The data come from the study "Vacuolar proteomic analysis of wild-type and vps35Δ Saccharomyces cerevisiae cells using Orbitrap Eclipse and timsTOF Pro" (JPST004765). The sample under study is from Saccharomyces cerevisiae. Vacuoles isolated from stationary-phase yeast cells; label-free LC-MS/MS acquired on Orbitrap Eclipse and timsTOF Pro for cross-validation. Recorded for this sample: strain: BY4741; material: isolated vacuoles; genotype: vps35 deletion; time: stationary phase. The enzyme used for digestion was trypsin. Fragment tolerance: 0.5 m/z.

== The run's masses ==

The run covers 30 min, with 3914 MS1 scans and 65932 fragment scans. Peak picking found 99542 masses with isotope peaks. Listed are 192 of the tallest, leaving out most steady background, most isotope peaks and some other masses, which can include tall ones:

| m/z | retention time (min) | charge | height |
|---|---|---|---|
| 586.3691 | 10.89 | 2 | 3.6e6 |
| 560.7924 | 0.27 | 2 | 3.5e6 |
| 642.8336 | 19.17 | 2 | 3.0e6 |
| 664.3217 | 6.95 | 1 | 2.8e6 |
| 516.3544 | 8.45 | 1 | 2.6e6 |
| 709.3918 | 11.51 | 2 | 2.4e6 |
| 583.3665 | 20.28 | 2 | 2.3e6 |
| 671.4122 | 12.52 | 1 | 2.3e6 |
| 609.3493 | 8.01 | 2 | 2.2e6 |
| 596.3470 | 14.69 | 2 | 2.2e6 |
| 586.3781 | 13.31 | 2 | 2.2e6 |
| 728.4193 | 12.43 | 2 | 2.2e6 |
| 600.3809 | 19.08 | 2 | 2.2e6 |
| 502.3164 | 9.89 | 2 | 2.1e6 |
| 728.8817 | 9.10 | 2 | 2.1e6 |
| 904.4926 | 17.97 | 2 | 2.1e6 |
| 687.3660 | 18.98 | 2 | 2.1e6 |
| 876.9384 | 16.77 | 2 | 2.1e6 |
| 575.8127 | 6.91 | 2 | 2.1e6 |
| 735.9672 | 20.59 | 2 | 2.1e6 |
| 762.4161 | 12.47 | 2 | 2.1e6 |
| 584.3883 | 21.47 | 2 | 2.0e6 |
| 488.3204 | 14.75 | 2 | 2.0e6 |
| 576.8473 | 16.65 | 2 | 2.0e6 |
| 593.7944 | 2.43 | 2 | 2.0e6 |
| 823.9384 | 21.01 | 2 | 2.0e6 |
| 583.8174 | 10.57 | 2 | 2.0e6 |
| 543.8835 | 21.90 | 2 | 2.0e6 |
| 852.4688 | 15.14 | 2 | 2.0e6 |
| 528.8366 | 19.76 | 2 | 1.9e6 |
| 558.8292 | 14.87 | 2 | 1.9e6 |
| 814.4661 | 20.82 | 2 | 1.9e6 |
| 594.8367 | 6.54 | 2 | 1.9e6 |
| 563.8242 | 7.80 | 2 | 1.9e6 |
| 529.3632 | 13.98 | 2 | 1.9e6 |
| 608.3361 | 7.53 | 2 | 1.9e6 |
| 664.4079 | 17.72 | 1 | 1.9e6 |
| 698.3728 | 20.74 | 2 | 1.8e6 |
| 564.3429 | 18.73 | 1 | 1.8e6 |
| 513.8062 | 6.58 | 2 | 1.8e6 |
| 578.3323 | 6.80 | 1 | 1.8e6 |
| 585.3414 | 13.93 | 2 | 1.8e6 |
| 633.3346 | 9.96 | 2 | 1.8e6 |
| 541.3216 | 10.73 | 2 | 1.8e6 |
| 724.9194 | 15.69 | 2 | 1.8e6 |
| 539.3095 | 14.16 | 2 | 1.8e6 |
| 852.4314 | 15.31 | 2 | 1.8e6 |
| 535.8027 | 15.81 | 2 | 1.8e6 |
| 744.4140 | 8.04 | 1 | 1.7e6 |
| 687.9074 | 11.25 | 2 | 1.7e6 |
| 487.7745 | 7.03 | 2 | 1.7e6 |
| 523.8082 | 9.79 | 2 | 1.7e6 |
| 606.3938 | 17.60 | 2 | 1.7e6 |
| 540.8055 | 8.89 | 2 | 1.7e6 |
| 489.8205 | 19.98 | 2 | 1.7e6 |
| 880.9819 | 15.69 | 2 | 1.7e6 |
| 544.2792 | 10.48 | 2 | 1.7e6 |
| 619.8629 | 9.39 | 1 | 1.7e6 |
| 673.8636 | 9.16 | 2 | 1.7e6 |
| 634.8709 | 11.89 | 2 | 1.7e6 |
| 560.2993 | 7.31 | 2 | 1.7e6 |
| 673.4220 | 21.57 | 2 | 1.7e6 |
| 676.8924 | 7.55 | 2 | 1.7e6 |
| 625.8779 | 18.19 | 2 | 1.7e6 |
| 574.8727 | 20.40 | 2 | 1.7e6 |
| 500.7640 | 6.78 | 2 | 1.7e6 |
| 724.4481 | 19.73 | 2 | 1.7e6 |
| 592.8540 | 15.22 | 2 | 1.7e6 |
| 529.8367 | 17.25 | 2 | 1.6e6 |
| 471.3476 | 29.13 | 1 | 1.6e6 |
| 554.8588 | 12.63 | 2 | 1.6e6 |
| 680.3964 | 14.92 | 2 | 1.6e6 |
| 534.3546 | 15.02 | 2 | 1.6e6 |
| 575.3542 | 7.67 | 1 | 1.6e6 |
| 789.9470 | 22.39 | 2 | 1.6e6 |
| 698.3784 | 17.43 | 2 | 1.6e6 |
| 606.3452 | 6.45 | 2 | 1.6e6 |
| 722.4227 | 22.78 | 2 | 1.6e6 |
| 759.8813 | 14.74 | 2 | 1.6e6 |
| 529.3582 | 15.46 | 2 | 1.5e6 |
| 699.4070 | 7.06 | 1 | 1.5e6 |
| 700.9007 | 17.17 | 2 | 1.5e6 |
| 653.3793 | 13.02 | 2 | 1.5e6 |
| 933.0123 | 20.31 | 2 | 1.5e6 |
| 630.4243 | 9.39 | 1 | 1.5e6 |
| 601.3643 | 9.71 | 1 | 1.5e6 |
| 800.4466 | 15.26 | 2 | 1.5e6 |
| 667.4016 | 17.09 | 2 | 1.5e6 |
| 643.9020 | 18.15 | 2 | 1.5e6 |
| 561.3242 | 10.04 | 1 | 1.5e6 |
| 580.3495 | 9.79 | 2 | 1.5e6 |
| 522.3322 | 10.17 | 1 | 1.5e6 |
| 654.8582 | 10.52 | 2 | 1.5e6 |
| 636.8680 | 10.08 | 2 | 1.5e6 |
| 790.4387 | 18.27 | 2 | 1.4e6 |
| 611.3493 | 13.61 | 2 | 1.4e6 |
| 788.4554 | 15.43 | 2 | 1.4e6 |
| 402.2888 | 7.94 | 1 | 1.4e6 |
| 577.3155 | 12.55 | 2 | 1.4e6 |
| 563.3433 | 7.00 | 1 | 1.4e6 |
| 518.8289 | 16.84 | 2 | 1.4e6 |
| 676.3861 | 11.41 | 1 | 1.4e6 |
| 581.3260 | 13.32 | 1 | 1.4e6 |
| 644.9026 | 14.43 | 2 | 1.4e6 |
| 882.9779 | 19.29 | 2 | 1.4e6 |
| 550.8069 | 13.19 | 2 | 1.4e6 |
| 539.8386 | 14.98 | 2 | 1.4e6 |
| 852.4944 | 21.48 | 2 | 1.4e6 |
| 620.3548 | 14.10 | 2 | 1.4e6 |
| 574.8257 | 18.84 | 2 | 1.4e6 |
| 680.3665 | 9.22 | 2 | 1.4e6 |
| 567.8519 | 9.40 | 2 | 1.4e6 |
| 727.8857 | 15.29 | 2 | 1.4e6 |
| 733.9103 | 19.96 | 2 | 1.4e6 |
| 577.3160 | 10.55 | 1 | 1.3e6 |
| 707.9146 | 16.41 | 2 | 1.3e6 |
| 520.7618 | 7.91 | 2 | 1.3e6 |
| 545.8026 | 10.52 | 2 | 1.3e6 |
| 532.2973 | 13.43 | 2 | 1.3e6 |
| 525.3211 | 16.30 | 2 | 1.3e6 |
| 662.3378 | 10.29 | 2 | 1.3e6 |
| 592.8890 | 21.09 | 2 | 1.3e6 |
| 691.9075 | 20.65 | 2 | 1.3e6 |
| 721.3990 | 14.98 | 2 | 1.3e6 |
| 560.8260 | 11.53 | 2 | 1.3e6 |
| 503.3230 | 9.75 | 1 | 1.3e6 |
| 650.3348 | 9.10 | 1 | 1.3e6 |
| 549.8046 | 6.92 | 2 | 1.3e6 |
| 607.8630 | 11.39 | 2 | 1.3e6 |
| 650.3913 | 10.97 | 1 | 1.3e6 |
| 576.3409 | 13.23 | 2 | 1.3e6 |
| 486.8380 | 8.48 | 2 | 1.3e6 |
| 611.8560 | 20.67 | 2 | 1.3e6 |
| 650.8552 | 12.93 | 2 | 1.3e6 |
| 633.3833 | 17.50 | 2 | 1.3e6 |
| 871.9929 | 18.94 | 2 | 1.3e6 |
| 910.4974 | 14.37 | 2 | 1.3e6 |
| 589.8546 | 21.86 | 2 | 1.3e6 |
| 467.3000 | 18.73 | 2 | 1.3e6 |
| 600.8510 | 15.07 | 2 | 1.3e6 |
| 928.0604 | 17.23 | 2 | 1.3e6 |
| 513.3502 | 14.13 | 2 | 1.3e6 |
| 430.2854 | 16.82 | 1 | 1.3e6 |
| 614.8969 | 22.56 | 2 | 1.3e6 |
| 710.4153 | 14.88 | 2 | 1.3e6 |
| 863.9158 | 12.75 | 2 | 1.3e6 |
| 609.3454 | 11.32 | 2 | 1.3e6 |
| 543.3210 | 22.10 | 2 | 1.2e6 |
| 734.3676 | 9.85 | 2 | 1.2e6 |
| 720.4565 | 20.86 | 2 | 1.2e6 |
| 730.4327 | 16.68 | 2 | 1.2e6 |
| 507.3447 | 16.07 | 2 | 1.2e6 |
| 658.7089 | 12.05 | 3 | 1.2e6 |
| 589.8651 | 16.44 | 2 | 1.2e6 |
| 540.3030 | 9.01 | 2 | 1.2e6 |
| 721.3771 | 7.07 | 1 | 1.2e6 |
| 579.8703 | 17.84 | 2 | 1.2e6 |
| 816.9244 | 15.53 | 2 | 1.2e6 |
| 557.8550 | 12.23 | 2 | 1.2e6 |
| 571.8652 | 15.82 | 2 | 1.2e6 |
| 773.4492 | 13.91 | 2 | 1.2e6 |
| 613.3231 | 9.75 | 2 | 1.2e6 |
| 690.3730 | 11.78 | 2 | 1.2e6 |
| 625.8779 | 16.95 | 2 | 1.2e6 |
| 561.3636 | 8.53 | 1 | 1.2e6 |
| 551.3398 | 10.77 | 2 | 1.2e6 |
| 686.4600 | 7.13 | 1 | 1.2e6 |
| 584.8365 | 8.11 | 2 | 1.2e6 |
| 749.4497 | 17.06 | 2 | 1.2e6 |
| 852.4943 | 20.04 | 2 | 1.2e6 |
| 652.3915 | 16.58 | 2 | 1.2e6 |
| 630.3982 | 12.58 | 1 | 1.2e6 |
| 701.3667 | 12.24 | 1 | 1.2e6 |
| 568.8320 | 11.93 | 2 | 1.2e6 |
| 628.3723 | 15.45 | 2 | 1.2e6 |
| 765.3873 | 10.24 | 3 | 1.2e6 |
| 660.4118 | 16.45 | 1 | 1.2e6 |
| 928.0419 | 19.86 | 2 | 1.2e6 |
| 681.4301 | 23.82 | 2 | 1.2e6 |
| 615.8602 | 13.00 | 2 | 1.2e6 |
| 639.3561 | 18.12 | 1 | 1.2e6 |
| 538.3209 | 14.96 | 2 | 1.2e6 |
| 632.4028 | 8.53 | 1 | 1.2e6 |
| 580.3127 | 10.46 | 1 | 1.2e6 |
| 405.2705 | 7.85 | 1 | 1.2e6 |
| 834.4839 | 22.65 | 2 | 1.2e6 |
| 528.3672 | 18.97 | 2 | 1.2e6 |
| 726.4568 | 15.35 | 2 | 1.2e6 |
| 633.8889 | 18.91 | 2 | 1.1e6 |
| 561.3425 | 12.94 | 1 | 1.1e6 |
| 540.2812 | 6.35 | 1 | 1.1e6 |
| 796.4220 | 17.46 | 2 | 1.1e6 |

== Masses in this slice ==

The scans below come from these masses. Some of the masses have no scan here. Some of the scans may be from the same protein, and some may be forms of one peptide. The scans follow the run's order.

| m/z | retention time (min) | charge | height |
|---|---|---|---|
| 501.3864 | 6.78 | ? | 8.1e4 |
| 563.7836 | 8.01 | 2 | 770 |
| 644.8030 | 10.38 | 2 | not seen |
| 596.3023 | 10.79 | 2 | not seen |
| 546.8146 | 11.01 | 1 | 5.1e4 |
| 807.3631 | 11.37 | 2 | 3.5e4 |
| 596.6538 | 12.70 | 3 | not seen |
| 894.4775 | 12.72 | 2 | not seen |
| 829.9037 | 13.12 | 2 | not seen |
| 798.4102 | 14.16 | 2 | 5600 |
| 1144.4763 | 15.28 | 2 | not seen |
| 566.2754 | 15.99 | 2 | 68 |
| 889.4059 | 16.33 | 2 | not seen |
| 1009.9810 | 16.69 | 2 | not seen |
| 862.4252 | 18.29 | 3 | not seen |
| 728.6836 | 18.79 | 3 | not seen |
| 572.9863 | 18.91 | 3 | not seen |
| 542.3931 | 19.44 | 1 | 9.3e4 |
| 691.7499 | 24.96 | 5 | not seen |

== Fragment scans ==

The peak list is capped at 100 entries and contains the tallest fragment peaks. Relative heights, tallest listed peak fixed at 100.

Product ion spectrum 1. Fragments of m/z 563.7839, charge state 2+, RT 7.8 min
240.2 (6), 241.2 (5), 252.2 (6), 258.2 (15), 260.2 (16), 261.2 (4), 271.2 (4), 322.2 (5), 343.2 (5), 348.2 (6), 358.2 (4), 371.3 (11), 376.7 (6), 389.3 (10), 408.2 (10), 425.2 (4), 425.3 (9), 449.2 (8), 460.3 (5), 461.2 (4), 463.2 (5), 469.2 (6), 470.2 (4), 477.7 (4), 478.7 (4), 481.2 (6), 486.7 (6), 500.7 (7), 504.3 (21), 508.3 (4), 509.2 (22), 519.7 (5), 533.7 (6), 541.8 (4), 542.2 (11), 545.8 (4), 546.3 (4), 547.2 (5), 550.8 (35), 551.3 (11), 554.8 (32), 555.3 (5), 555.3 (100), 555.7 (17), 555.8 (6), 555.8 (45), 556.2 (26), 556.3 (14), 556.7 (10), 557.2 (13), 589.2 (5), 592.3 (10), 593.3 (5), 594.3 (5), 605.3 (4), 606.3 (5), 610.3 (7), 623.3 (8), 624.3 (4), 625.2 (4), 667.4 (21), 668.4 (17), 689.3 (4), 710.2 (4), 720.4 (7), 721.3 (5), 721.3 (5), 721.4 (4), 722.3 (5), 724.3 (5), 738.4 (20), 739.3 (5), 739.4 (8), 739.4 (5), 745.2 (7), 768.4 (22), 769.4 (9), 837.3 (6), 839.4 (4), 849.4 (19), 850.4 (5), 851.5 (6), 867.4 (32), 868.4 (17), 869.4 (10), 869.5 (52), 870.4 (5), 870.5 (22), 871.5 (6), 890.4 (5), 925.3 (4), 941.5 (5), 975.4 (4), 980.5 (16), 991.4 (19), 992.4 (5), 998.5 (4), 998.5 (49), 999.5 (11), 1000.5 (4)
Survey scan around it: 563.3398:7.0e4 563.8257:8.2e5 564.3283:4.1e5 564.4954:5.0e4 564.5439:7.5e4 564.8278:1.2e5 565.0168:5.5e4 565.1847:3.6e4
Interpretation: KETTYDEIK
Est. probability: 99%
Peak assignments: [(260.2, "y2"), (389.3, "y3"), (504.3, "y4"), (667.4, "y5"), (768.4, "y6"), (869.5, "y7"), (998.5, "y8"), (258.2, "b2"), (460.3, "b4"), (623.3, "b5"), (738.4, "b6"), (867.4, "b7"), (980.5, "b8"), (371.3, "y3-H2O"), (851.5, "y7-H2O"), (240.2, "b2-H2O"), (605.3, "b5-H2O"), (606.3, "b5-NH3"), (720.4, "b6-H2O"), (849.4, "b7-H2O"), (554.8, "parent-H2O^2+"), (624.3, "b5 iso1"), (739.3, "b6 iso1"), (769.4, "y6 iso1"), (868.4, "b7 iso1"), (870.4, "y7 iso1"), (999.5, "y8 iso1")]

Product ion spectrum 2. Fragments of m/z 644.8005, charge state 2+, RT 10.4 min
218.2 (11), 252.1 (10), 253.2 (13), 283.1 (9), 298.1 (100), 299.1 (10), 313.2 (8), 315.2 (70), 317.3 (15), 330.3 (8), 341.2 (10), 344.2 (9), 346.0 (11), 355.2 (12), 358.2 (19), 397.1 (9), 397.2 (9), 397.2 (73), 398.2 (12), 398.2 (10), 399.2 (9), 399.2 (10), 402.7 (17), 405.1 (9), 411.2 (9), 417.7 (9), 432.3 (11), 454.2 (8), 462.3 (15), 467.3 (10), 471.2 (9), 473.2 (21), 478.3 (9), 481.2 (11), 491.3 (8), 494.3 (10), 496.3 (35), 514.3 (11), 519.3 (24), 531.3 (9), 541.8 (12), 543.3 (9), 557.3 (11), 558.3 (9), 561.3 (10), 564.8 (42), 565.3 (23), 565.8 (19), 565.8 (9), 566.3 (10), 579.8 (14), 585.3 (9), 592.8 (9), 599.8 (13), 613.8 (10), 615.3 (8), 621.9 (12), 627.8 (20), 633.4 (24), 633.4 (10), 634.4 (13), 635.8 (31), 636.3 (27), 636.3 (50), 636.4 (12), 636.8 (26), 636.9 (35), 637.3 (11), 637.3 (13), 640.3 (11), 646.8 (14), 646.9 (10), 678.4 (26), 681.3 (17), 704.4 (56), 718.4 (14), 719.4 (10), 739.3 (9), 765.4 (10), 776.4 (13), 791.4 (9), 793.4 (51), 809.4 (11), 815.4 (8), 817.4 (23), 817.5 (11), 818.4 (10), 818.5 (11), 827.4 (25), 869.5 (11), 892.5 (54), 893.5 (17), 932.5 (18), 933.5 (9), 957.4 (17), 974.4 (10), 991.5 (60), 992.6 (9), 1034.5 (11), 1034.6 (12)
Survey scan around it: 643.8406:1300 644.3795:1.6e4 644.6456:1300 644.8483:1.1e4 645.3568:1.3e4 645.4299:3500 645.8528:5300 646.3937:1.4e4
Interpretation: C[Carbamidomethyl]HVVDESFPAK
Est. probability: 99%
Peak assignments: [(218.2, "y2"), (315.2, "y3"), (462.3, "y4"), (678.4, "y6"), (793.4, "y7"), (892.5, "y8"), (991.5, "y9"), (564.8, "y10^2+"), (298.1, "b2"), (397.2, "b3"), (496.3, "b4"), (827.4, "b7"), (974.4, "b8"), (531.3, "y5-H2O"), (776.4, "y7-NH3"), (478.3, "b4-H2O"), (809.4, "b7-H2O"), (635.8, "parent-H2O^2+"), (398.2, "b3 iso1"), (893.5, "y8 iso1"), (992.6, "y9 iso1")]

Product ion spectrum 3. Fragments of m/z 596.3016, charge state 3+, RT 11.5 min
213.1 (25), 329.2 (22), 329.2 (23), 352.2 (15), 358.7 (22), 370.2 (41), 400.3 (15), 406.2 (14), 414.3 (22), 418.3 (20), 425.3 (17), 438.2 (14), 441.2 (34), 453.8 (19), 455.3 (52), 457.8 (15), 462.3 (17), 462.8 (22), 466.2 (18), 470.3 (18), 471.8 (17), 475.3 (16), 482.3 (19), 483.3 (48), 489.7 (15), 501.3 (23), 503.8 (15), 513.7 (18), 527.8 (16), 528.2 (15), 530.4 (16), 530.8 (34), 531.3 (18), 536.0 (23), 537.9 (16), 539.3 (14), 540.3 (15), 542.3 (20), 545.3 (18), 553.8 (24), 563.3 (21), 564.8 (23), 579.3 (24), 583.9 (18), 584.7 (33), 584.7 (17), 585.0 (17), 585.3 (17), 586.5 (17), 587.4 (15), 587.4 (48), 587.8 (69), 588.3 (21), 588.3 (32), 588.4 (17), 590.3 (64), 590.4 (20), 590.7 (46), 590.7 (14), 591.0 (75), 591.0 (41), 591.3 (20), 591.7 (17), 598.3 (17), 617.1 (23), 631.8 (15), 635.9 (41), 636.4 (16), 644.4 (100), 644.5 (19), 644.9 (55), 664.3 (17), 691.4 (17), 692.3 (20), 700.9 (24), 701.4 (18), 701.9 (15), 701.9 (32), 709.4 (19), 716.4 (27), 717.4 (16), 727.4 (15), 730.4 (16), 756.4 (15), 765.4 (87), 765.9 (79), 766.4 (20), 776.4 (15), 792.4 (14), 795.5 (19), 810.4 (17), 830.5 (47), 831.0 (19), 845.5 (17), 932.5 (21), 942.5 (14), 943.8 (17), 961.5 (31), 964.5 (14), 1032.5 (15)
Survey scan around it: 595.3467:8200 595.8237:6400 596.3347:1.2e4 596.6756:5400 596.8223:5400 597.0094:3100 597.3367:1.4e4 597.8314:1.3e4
Interpretation: QEELLNTNEEGINRK
Est. probability: 99%
Peak assignments: [(587.4, "y5"), (716.4, "y6"), (644.4, "y11^2+"), (765.4, "y13^2+"), (727.4, "b6"), (530.8, "y9^2+ or y4"), (590.7, "parent-H2O^3+"), (717.4, "y6 iso1")]

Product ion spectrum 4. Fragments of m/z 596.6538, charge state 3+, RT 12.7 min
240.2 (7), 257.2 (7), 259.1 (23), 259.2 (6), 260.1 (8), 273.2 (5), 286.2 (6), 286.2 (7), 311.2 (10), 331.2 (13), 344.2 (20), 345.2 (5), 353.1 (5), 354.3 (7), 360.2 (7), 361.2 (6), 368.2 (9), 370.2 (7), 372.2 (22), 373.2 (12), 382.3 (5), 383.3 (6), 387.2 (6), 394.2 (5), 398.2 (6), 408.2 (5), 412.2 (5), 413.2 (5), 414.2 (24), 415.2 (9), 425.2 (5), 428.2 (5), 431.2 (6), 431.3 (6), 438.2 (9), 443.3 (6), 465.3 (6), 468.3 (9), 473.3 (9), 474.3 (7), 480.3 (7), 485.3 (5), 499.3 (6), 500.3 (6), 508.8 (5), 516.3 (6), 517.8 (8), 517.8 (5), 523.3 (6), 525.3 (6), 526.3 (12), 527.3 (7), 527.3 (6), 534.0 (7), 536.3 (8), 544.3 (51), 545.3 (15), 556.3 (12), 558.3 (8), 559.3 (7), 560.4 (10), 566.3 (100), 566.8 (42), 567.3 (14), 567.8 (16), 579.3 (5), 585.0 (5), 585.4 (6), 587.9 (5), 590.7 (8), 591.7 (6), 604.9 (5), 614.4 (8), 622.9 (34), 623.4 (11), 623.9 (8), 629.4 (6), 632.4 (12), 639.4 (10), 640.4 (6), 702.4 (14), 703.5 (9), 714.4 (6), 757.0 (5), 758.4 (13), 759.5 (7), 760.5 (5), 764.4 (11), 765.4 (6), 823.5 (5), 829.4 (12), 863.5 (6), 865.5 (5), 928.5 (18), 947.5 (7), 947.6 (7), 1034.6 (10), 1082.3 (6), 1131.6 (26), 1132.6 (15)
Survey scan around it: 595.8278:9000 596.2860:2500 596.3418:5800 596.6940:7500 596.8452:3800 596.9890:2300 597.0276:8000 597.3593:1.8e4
Interpretation: unknown

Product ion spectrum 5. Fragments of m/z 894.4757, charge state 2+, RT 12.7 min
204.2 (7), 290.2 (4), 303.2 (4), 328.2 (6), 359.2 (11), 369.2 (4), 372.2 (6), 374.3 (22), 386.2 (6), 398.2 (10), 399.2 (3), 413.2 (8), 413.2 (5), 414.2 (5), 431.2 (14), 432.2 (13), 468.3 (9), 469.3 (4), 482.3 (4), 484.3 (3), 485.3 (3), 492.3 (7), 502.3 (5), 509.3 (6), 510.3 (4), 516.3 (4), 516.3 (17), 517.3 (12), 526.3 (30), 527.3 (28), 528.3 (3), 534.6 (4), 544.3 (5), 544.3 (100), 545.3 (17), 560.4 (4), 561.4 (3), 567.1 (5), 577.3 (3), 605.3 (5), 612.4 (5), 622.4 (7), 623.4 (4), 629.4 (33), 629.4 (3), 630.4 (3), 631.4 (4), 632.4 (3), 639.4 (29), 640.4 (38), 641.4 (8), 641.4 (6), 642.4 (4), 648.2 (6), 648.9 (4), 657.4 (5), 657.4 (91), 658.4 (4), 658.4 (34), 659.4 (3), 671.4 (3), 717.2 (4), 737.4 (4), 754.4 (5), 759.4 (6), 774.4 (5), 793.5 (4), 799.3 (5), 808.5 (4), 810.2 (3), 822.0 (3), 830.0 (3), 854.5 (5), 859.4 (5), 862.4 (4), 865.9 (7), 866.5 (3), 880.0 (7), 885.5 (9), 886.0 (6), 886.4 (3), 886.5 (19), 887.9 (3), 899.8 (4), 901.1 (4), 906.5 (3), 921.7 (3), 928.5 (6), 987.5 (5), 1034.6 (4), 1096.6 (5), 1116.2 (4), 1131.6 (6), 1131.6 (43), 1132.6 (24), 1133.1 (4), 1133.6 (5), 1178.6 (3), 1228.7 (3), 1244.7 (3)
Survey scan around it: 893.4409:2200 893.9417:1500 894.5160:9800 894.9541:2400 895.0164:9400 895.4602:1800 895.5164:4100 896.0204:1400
Interpretation: TASGNIIPSSTGAAK[Carboxymethyl]AVGK
Est. probability: 65%
Peak assignments: [(204.2, "y2"), (303.2, "y3"), (374.3, "y4"), (560.4, "y5"), (631.4, "y6"), (759.4, "y8"), (1034.6, "y11"), (1131.6, "y12"), (1244.7, "y13"), (431.2, "b5"), (544.3, "b6"), (657.4, "b7"), (754.4, "b8"), (928.5, "b10"), (1228.7, "b14"), (413.2, "b5-H2O"), (526.3, "b6-H2O"), (639.4, "b7-H2O"), (640.4, "b7-NH3"), (737.4, "b8-NH3"), (516.3, "a6"), (629.4, "a7"), (885.5, "parent-H2O^2+"), (545.3, "b6 iso1"), (641.4, "b7-NH3 iso1"), (658.4, "b7 iso1"), (1132.6, "y12 iso1")]

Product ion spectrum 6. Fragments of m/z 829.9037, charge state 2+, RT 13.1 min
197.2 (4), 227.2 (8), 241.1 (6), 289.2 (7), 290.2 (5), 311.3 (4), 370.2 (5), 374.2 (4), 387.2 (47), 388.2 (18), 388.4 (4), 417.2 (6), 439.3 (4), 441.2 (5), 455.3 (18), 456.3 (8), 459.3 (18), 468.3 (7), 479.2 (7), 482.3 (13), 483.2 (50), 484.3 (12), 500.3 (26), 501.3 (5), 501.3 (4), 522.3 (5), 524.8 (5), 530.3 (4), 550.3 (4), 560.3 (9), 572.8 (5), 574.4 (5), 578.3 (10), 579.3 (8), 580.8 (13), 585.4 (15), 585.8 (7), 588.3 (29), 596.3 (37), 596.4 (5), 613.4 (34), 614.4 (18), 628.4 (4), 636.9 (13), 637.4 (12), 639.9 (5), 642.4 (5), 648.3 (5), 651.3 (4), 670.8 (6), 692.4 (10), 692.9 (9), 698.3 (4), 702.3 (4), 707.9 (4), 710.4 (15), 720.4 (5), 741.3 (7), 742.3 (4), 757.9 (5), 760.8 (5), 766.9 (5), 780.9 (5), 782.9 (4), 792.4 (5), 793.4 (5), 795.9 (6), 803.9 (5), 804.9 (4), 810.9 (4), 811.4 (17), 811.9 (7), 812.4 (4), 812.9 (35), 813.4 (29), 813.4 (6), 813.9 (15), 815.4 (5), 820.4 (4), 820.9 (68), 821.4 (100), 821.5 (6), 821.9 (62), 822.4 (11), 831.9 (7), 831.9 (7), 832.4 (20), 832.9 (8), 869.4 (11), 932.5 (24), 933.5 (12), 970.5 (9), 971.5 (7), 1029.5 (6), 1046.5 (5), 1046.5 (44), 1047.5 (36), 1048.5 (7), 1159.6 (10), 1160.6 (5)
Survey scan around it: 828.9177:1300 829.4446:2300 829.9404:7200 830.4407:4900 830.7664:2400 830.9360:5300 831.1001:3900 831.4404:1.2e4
Interpretation: QEELLNTNEEGINR
Est. probability: 99%
Peak assignments: [(289.2, "y2"), (459.3, "y4"), (588.3, "y5"), (932.5, "y8"), (1046.5, "y9"), (1159.6, "y10"), (636.9, "y11^2+"), (387.2, "b3"), (500.3, "b4"), (613.4, "b5"), (813.4, "y7-H2O"), (1029.5, "y9-NH3"), (692.4, "y12-H2O^2+"), (241.1, "b2-NH3"), (370.2, "b3-NH3"), (482.3, "b4-H2O"), (483.2, "b4-NH3"), (596.3, "b5-NH3"), (710.4, "b6-NH3"), (811.4, "b7-NH3"), (585.4, "a5"), (820.9, "parent-H2O^2+"), (388.2, "b3 iso1"), (484.3, "b4-NH3 iso1"), (501.3, "b4 iso1"), (614.4, "b5 iso1"), (933.5, "y8 iso1"), (1047.5, "y9 iso1"), (1160.6, "y10 iso1")]

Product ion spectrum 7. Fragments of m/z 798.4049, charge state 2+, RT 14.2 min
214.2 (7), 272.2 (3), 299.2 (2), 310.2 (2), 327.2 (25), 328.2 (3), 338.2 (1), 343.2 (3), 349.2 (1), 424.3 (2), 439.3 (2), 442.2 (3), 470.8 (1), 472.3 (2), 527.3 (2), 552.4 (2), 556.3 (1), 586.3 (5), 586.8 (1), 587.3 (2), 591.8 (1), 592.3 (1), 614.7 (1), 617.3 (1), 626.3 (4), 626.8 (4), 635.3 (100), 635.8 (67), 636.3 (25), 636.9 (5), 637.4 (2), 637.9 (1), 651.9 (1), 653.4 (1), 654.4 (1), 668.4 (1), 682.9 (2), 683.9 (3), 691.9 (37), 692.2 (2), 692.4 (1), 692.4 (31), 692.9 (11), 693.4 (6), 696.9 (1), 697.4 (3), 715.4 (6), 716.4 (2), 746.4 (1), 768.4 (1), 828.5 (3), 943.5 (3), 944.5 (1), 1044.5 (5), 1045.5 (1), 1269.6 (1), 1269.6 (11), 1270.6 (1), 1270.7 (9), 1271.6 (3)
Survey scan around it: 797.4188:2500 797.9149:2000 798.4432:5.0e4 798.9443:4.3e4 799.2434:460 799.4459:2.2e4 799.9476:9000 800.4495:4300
Interpretation: NVLPQTDIENEAPR
Est. probability: 99%
Peak assignments: [(272.2, "y2"), (343.2, "y3"), (472.3, "y4"), (586.3, "y5"), (715.4, "y6"), (828.5, "y7"), (943.5, "y8"), (1044.5, "y9"), (1269.6, "y11"), (691.9, "y12^2+"), (214.2, "b2"), (327.2, "b3"), (768.4, "b7"), (697.4, "y6-H2O"), (626.3, "y11-H2O^2+"), (682.9, "y12-H2O^2+"), (635.3, "b6-H2O or y11^2+"), (716.4, "y6 iso1"), (944.5, "y8 iso1"), (1045.5, "y9 iso1"), (1270.6, "y11 iso1")]

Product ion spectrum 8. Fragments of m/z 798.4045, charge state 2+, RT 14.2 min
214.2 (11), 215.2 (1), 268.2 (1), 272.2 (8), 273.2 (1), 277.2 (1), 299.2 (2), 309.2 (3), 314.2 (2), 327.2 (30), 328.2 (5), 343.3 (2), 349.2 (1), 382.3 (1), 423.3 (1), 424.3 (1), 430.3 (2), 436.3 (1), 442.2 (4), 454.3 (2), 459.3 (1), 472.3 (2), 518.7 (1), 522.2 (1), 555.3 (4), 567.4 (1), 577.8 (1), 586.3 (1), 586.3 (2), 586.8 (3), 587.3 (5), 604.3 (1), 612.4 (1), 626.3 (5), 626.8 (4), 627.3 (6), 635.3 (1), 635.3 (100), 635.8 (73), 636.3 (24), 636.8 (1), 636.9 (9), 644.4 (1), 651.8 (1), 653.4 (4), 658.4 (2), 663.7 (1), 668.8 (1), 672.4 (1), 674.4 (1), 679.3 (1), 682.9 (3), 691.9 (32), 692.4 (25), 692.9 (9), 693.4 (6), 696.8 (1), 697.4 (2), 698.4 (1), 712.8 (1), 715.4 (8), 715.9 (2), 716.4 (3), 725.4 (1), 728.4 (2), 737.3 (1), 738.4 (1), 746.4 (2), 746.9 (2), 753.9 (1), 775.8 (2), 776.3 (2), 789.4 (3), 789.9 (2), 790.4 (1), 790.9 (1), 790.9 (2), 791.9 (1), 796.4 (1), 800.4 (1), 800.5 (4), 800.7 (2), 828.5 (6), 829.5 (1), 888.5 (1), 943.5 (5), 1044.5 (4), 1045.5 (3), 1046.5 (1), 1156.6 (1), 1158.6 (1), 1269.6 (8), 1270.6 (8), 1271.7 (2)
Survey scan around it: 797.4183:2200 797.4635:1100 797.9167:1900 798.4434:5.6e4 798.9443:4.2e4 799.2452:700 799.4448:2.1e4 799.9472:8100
The same precursor as scan 7 and at about the same time. Shared peaks include scan 7's y3, y5, y6, y7, y8, y9, y11 and y12^2+.
Interpretation: NVLPQTDIENEAPR
Est. probability: 99%
Peak assignments: [(272.2, "y2"), (343.3, "y3"), (586.3, "y5"), (715.4, "y6"), (828.5, "y7"), (943.5, "y8"), (1044.5, "y9"), (586.8, "y10^2+"), (1269.6, "y11"), (691.9, "y12^2+"), (214.2, "b2"), (327.2, "b3"), (653.4, "b6"), (454.3, "y4-H2O"), (697.4, "y6-H2O"), (626.3, "y11-H2O^2+"), (682.9, "y12-H2O^2+"), (309.2, "b3-H2O"), (635.3, "b6-H2O or y11^2+"), (789.4, "parent-H2O^2+"), (829.5, "y7 iso1"), (1045.5, "y9 iso1")]

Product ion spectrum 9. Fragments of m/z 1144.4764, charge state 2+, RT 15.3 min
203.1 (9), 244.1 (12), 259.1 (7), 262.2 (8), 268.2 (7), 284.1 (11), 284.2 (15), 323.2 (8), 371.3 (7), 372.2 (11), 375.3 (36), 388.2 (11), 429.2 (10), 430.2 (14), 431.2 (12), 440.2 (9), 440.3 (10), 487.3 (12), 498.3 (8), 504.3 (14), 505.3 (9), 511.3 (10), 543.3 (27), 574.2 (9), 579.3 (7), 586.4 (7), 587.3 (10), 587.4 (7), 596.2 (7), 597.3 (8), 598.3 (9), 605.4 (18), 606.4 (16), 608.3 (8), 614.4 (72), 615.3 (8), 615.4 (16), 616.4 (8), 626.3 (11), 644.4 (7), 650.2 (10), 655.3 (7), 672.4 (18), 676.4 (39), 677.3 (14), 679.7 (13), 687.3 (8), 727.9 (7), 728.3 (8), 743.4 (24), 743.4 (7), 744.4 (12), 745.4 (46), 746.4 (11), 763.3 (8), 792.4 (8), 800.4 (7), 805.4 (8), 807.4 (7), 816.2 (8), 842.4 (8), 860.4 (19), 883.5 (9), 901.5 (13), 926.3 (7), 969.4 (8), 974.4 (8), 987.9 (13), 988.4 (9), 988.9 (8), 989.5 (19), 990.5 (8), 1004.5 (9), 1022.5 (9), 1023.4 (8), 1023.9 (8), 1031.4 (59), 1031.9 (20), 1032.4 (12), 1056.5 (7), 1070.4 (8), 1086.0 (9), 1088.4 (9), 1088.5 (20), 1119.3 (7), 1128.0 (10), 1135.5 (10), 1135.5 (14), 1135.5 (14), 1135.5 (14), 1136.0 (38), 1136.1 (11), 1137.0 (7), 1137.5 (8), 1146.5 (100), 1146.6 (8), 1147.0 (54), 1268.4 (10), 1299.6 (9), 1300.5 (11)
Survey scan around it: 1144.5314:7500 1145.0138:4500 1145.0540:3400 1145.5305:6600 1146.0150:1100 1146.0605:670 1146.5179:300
Interpretation: LLSGNEMDEYDDDDATELDK
Est. probability: 99%
Peak assignments: [(262.2, "y2"), (375.3, "y3"), (504.3, "y4"), (605.4, "y5"), (676.4, "y6"), (1299.6, "y11"), (650.2, "y11^2+"), (987.9, "y17^2+"), (1031.4, "y18^2+"), (371.3, "b4"), (614.4, "b6"), (745.4, "b7"), (860.4, "b8"), (989.5, "b9"), (244.1, "y2-H2O"), (487.3, "y4-NH3"), (587.3, "y5-H2O"), (1004.5, "y9-NH3"), (596.2, "b6-H2O"), (597.3, "b6-NH3"), (728.3, "b7-NH3"), (842.4, "b8-H2O"), (586.4, "a6"), (615.3, "b6 iso1"), (677.3, "y6 iso1"), (746.4, "b7 iso1"), (990.5, "b9 iso1")]

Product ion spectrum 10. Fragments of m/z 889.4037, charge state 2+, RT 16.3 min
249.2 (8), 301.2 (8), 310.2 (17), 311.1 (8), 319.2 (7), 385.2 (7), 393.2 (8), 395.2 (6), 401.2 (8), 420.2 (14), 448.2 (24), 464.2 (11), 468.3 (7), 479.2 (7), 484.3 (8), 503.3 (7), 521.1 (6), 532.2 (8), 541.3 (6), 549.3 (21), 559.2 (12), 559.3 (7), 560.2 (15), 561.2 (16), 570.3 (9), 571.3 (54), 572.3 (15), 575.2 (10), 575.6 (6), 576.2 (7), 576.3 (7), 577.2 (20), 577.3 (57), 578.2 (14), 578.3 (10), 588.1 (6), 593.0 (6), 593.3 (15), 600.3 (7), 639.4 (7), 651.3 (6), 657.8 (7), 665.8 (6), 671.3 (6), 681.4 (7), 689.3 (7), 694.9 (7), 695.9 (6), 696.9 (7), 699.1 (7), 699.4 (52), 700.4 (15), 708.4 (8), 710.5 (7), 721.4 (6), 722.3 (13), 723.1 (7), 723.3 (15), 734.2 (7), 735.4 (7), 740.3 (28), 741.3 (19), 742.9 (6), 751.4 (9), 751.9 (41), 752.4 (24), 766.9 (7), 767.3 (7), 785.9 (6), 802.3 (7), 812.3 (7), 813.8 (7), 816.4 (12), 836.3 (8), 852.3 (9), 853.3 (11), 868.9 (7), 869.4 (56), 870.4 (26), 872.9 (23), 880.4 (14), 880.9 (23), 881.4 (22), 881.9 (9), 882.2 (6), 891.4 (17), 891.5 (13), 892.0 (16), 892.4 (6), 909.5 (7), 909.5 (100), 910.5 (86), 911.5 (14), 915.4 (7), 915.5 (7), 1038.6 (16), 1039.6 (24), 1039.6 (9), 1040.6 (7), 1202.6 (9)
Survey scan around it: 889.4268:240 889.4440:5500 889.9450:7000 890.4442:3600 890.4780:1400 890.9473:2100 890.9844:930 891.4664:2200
Interpretation: FENGEYEPIQGGFYK
Est. probability: 99%
Peak assignments: [(310.2, "y2"), (571.3, "y5"), (699.4, "y6"), (909.5, "y8"), (1038.6, "y9"), (751.4, "y13^2+"), (448.2, "b4"), (577.3, "b5"), (740.3, "b6"), (869.4, "b7"), (681.4, "y6-H2O"), (559.2, "b5-H2O"), (560.2, "b5-NH3"), (722.3, "b6-H2O"), (723.3, "b6-NH3"), (852.3, "b7-NH3"), (249.2, "a2"), (420.2, "a4"), (549.3, "a5"), (880.4, "parent-H2O^2+"), (572.3, "y5 iso1"), (578.2, "b5 iso1"), (700.4, "y6 iso1"), (870.4, "b7 iso1")]

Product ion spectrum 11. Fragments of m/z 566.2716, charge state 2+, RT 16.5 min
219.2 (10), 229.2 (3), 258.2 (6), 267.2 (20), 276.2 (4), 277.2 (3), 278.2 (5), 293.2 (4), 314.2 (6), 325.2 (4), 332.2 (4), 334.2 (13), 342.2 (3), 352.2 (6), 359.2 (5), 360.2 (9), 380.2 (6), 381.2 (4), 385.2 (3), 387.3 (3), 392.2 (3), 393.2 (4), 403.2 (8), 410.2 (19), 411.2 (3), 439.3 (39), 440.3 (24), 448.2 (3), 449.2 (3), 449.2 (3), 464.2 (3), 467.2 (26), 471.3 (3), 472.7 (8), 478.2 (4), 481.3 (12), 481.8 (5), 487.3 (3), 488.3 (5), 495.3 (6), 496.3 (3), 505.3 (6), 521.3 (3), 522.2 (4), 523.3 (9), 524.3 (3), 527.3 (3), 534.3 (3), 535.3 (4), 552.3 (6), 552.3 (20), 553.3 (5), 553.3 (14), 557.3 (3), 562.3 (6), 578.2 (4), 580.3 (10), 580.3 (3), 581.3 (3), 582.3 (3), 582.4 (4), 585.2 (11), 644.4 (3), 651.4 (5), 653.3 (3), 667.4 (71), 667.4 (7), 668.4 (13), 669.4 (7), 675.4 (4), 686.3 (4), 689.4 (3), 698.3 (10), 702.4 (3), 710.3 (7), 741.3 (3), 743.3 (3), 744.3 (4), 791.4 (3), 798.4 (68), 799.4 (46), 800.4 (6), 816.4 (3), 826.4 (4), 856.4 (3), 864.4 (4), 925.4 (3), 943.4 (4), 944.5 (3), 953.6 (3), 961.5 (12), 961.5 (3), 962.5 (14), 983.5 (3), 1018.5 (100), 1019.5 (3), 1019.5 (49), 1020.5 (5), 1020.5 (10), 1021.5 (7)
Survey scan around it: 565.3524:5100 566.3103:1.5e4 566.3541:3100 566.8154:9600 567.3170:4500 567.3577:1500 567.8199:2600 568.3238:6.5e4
Interpretation: IGYMDLYEK
Est. probability: 99%
Peak assignments: [(276.2, "y2"), (439.3, "y3"), (552.3, "y4"), (667.4, "y5"), (798.4, "y6"), (961.5, "y7"), (481.3, "y7^2+"), (1018.5, "y8"), (334.2, "b3"), (580.3, "b5"), (856.4, "b7"), (258.2, "y2-H2O"), (534.3, "y4-H2O"), (535.3, "y4-NH3"), (943.4, "y7-H2O"), (562.3, "b5-H2O"), (675.4, "b6-H2O"), (553.3, "y4 iso1"), (1019.5, "y8 iso1")]

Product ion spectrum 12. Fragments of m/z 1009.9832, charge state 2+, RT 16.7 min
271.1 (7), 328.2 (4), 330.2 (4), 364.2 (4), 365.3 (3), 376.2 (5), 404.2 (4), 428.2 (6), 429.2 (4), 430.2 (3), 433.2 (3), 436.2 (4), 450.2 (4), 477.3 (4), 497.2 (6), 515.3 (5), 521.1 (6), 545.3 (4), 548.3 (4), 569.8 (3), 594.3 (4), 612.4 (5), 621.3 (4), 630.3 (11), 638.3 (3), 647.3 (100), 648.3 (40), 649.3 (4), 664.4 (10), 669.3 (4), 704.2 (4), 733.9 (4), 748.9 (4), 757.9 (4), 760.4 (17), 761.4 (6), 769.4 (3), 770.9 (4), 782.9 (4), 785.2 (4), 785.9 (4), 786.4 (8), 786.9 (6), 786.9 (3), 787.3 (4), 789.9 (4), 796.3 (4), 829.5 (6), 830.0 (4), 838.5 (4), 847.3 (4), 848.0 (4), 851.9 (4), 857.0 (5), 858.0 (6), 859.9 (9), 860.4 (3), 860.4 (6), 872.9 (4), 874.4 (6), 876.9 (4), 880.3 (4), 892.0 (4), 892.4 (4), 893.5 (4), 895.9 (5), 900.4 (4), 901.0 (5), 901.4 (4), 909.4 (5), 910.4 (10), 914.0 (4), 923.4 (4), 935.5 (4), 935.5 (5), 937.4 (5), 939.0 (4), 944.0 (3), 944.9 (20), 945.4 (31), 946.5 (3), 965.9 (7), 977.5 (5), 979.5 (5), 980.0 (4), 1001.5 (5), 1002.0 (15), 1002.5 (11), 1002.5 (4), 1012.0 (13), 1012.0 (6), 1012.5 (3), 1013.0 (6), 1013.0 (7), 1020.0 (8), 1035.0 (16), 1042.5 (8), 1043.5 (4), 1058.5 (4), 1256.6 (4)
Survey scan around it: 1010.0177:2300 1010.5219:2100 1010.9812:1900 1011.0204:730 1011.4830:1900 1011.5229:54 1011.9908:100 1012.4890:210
Interpretation: IATYQERDPANLPWGSSN
Est. probability: 98%
Peak assignments: [(364.2, "y4"), (647.3, "y6"), (760.4, "y7"), (874.4, "y8"), (945.4, "y9"), (1042.5, "y10"), (977.5, "b8"), (630.3, "y6-NH3 or b11^2+"), (648.3, "y6 iso1"), (761.4, "y7 iso1"), (946.5, "y9 iso1"), (1043.5, "y10 iso1")]

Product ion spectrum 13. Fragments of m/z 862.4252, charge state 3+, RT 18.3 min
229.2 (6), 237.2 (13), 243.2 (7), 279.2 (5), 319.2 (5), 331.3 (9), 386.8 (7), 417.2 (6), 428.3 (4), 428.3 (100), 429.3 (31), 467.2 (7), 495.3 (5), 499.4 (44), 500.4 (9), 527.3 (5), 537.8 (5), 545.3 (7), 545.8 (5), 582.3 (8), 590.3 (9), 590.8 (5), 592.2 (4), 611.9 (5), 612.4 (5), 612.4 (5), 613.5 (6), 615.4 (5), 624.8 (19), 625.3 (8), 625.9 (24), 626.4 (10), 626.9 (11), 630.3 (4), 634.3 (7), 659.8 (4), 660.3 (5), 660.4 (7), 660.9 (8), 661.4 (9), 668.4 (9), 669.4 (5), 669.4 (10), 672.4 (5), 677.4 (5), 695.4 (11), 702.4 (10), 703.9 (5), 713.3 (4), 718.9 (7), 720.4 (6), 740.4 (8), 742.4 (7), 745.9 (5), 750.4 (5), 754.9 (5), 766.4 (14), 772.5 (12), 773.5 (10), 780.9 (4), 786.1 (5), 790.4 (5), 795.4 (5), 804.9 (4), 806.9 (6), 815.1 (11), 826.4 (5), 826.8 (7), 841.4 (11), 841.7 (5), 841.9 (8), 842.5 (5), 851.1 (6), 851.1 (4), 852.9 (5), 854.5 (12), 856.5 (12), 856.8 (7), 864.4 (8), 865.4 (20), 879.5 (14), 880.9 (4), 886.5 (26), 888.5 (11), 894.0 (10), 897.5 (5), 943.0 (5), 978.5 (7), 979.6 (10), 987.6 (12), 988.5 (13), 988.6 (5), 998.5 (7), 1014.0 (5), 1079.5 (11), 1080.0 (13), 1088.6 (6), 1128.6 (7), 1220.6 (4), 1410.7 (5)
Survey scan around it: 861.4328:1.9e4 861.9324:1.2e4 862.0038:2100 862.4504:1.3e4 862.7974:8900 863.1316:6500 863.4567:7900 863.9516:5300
Interpretation: YTSDLK[Carboxymethyl]IVSNASC[Carbamidomethyl]TTNC[Carbamidomethyl]LAPLAK
Est. probability: 70%
Peak assignments: [(331.3, "y3"), (428.3, "y4"), (499.4, "y5"), (612.4, "y6"), (772.5, "y7"), (386.8, "y7^2+"), (886.5, "y8"), (987.6, "y9"), (1088.6, "y10"), (624.8, "y11^2+"), (668.4, "y12^2+"), (703.9, "y13^2+"), (467.2, "b4"), (766.4, "b6"), (879.5, "b7"), (978.5, "b8"), (590.3, "b10^2+"), (625.9, "b11^2+"), (1079.5, "b19^2+"), (740.4, "b13-H2O^2+"), (841.4, "b15-H2O^2+"), (237.2, "a2"), (669.4, "b12^2+ or y18^3+"), (856.5, "parent-H2O^3+"), (429.3, "y4 iso1"), (500.4, "y5 iso1")]

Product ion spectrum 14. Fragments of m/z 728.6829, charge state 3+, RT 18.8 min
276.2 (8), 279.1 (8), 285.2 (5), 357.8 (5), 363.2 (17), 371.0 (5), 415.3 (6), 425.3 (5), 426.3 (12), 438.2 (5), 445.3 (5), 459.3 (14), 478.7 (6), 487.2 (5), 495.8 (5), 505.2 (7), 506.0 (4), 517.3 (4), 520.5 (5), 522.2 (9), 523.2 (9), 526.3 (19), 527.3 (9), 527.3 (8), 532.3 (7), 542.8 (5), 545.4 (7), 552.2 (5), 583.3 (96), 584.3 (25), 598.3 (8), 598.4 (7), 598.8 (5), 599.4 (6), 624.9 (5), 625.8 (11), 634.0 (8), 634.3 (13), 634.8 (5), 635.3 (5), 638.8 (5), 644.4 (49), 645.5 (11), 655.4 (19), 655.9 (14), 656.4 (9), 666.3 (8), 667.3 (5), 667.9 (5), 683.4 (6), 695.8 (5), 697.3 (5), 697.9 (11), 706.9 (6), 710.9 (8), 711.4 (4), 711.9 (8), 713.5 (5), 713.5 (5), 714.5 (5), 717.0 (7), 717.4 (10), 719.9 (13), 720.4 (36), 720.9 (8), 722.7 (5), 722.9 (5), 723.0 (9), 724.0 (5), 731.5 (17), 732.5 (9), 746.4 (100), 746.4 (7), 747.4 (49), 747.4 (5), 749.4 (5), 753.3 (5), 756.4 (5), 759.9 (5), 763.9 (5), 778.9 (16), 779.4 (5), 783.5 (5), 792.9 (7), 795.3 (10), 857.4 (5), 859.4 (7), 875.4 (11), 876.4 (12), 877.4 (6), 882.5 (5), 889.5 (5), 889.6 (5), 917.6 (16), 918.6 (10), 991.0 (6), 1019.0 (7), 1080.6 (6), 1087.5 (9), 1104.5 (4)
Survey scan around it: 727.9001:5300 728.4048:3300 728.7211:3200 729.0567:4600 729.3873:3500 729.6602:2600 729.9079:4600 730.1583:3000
Interpretation: FVK[Carbamidomethyl]LVSWYDNEYGYSTR
Est. probability: 70%
Peak assignments: [(276.2, "y2"), (363.2, "y3"), (526.3, "y4"), (583.3, "y5"), (746.4, "y6"), (875.4, "y7"), (1104.5, "y9"), (634.3, "y10^2+"), (1019.0, "y16^2+"), (545.4, "b4"), (644.4, "b5"), (731.5, "b6"), (917.6, "b7"), (459.3, "b7^2+"), (1080.6, "b8"), (598.3, "b9^2+"), (655.4, "b10^2+"), (719.9, "b11^2+"), (857.4, "y7-H2O"), (1087.5, "y9-NH3"), (415.3, "b3-NH3"), (713.5, "b6-H2O"), (710.9, "b11-H2O^2+"), (723.0, "parent-H2O^3+"), (584.3, "y5 iso1"), (645.5, "b5 iso1"), (732.5, "b6 iso1"), (918.6, "b7 iso1")]

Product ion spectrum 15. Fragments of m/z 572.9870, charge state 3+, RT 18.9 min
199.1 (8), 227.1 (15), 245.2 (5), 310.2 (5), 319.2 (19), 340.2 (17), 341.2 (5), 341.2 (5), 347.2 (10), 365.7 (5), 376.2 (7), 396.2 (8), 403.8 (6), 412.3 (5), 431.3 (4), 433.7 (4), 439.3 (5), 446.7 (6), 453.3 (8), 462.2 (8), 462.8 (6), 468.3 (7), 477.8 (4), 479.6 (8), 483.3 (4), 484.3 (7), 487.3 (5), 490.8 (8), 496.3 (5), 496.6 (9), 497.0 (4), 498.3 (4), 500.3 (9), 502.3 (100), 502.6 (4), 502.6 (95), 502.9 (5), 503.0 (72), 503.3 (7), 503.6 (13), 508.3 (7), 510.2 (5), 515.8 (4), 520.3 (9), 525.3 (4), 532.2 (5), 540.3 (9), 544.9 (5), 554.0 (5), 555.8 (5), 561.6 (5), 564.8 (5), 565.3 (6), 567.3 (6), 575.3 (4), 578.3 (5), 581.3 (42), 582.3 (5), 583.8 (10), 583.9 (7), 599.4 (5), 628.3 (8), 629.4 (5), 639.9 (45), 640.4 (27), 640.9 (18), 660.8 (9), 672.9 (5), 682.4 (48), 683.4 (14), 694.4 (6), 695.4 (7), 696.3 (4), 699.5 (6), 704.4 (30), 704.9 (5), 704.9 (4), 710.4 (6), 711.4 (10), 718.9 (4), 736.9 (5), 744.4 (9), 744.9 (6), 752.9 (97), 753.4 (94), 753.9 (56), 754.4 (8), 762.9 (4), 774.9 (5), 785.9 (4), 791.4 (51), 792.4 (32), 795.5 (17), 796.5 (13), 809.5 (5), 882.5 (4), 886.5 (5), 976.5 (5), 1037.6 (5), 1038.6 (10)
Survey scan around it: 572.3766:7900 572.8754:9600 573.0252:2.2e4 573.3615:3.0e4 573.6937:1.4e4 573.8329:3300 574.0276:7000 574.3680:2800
Interpretation: VLPELQGK[Carbamidomethyl]LTGMAFR
Est. probability: 80%
Peak assignments: [(581.3, "y5"), (682.4, "y6"), (795.5, "y7"), (1037.6, "y9"), (639.9, "y11^2+"), (704.4, "y12^2+"), (752.9, "y13^2+"), (502.3, "y13^3+"), (540.3, "y14^3+"), (310.2, "b3"), (439.3, "b4"), (582.3, "y5 iso1"), (683.4, "y6 iso1")]

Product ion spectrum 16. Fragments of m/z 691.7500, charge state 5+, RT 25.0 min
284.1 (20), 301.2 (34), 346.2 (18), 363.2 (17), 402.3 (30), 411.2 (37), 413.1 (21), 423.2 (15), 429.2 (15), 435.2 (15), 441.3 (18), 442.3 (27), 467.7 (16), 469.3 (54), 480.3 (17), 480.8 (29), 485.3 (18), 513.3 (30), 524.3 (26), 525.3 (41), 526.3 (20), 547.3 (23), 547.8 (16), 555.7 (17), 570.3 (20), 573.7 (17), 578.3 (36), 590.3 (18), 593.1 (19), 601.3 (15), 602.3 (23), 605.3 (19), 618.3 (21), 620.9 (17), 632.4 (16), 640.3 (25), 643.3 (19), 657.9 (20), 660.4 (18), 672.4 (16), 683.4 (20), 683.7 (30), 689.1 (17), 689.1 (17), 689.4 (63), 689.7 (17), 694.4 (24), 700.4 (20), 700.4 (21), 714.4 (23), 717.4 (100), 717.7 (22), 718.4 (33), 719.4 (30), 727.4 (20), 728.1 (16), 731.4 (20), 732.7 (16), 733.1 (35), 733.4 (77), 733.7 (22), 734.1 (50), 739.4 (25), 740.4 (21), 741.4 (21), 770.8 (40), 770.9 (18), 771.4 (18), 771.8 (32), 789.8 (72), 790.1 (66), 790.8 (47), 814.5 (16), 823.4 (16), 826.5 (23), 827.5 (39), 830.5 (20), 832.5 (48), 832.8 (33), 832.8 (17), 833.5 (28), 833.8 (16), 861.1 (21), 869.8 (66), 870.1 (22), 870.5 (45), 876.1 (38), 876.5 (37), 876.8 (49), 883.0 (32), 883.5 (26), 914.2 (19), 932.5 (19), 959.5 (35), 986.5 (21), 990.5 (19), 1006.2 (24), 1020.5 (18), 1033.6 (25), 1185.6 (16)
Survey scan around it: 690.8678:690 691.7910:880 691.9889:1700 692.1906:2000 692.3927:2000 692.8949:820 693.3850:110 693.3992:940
Interpretation: VINDAFGIEEGLMTTVHSLTATQK[Carboxymethyl]TVDGPSHK
Est. probability: 65%
Peak assignments: [(284.1, "y2"), (525.3, "y5"), (640.3, "y6"), (739.4, "y7"), (883.0, "y16^2+"), (1033.6, "y19^2+"), (733.4, "y20^3+"), (789.8, "y22^3+"), (832.8, "y23^3+"), (876.1, "y24^3+"), (442.3, "b4"), (513.3, "b5"), (660.4, "b6"), (717.4, "b7"), (830.5, "b8"), (959.5, "b9"), (823.4, "y8-NH3"), (643.3, "b6-NH3"), (700.4, "b7-NH3"), (689.4, "y19^3+ or a7"), (770.9, "y14^2+ or y21^3+"), (932.5, "y17^2+ or y26^3+")]

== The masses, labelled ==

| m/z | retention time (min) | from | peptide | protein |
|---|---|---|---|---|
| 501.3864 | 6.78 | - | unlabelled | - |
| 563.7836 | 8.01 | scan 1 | KETTYDEIK | TDH3 (or a close relative) |
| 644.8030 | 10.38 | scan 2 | C[Carbamidomethyl]HVVDESFPAK | RSC58 |
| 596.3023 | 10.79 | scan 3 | QEELLNTNEEGINRK | RSC58 |
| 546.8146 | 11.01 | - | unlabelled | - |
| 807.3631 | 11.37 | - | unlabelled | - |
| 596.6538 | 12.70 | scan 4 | unlabelled | - |
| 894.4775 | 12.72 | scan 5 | TASGNIIPSSTGAAK[Carboxymethyl]AVGK (uncertain) | TDH3 (or a close relative), if the peptide is right |
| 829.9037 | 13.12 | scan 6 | QEELLNTNEEGINR | RSC58 |
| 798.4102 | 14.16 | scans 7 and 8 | NVLPQTDIENEAPR | RSC58 |
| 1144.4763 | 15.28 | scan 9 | LLSGNEMDEYDDDDATELDK | RSC58 |
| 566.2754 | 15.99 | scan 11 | IGYMDLYEK | RSC58 |
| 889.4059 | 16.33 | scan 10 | FENGEYEPIQGGFYK | RSC58 |
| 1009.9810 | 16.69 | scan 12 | IATYQERDPANLPWGSSN | TDH3 |
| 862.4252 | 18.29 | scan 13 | YTSDLK[Carboxymethyl]IVSNASC[Carbamidomethyl]TTNC[Carbamidomethyl]LAPLAK (uncertain) | TDH3 (or a close relative), if the peptide is right |
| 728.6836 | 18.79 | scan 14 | FVK[Carbamidomethyl]LVSWYDNEYGYSTR (uncertain) | TDH3 (or a close relative), if the peptide is right |
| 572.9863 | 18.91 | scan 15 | VLPELQGK[Carbamidomethyl]LTGMAFR (uncertain) | TDH3 (or a close relative), if the peptide is right |
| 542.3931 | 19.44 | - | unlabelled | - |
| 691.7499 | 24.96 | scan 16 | VINDAFGIEEGLMTTVHSLTATQK[Carboxymethyl]TVDGPSHK (uncertain) | TDH3, if the peptide is right |

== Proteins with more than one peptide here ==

- Scans 1 and 12: 2 peptides of Glyceraldehyde-3-phosphate dehydrogenase 3 (TDH3, P00359). These scans cover residues 72-89 and 249-257 of its 332 residues. 1 of the peptides could also come from a close relative. Scans 5, 13, 14, 15 and 16 may belong here too.
- Scans 2, 3, 6, 7, 8, 9, 10 and 11: 7 peptides of Chromatin structure-remodeling complex protein RSC58 (RSC58, Q07979). These scans cover residues 28-38, 80-94, 155-174, 230-243, 314-322 and 329-343 of its 502 residues.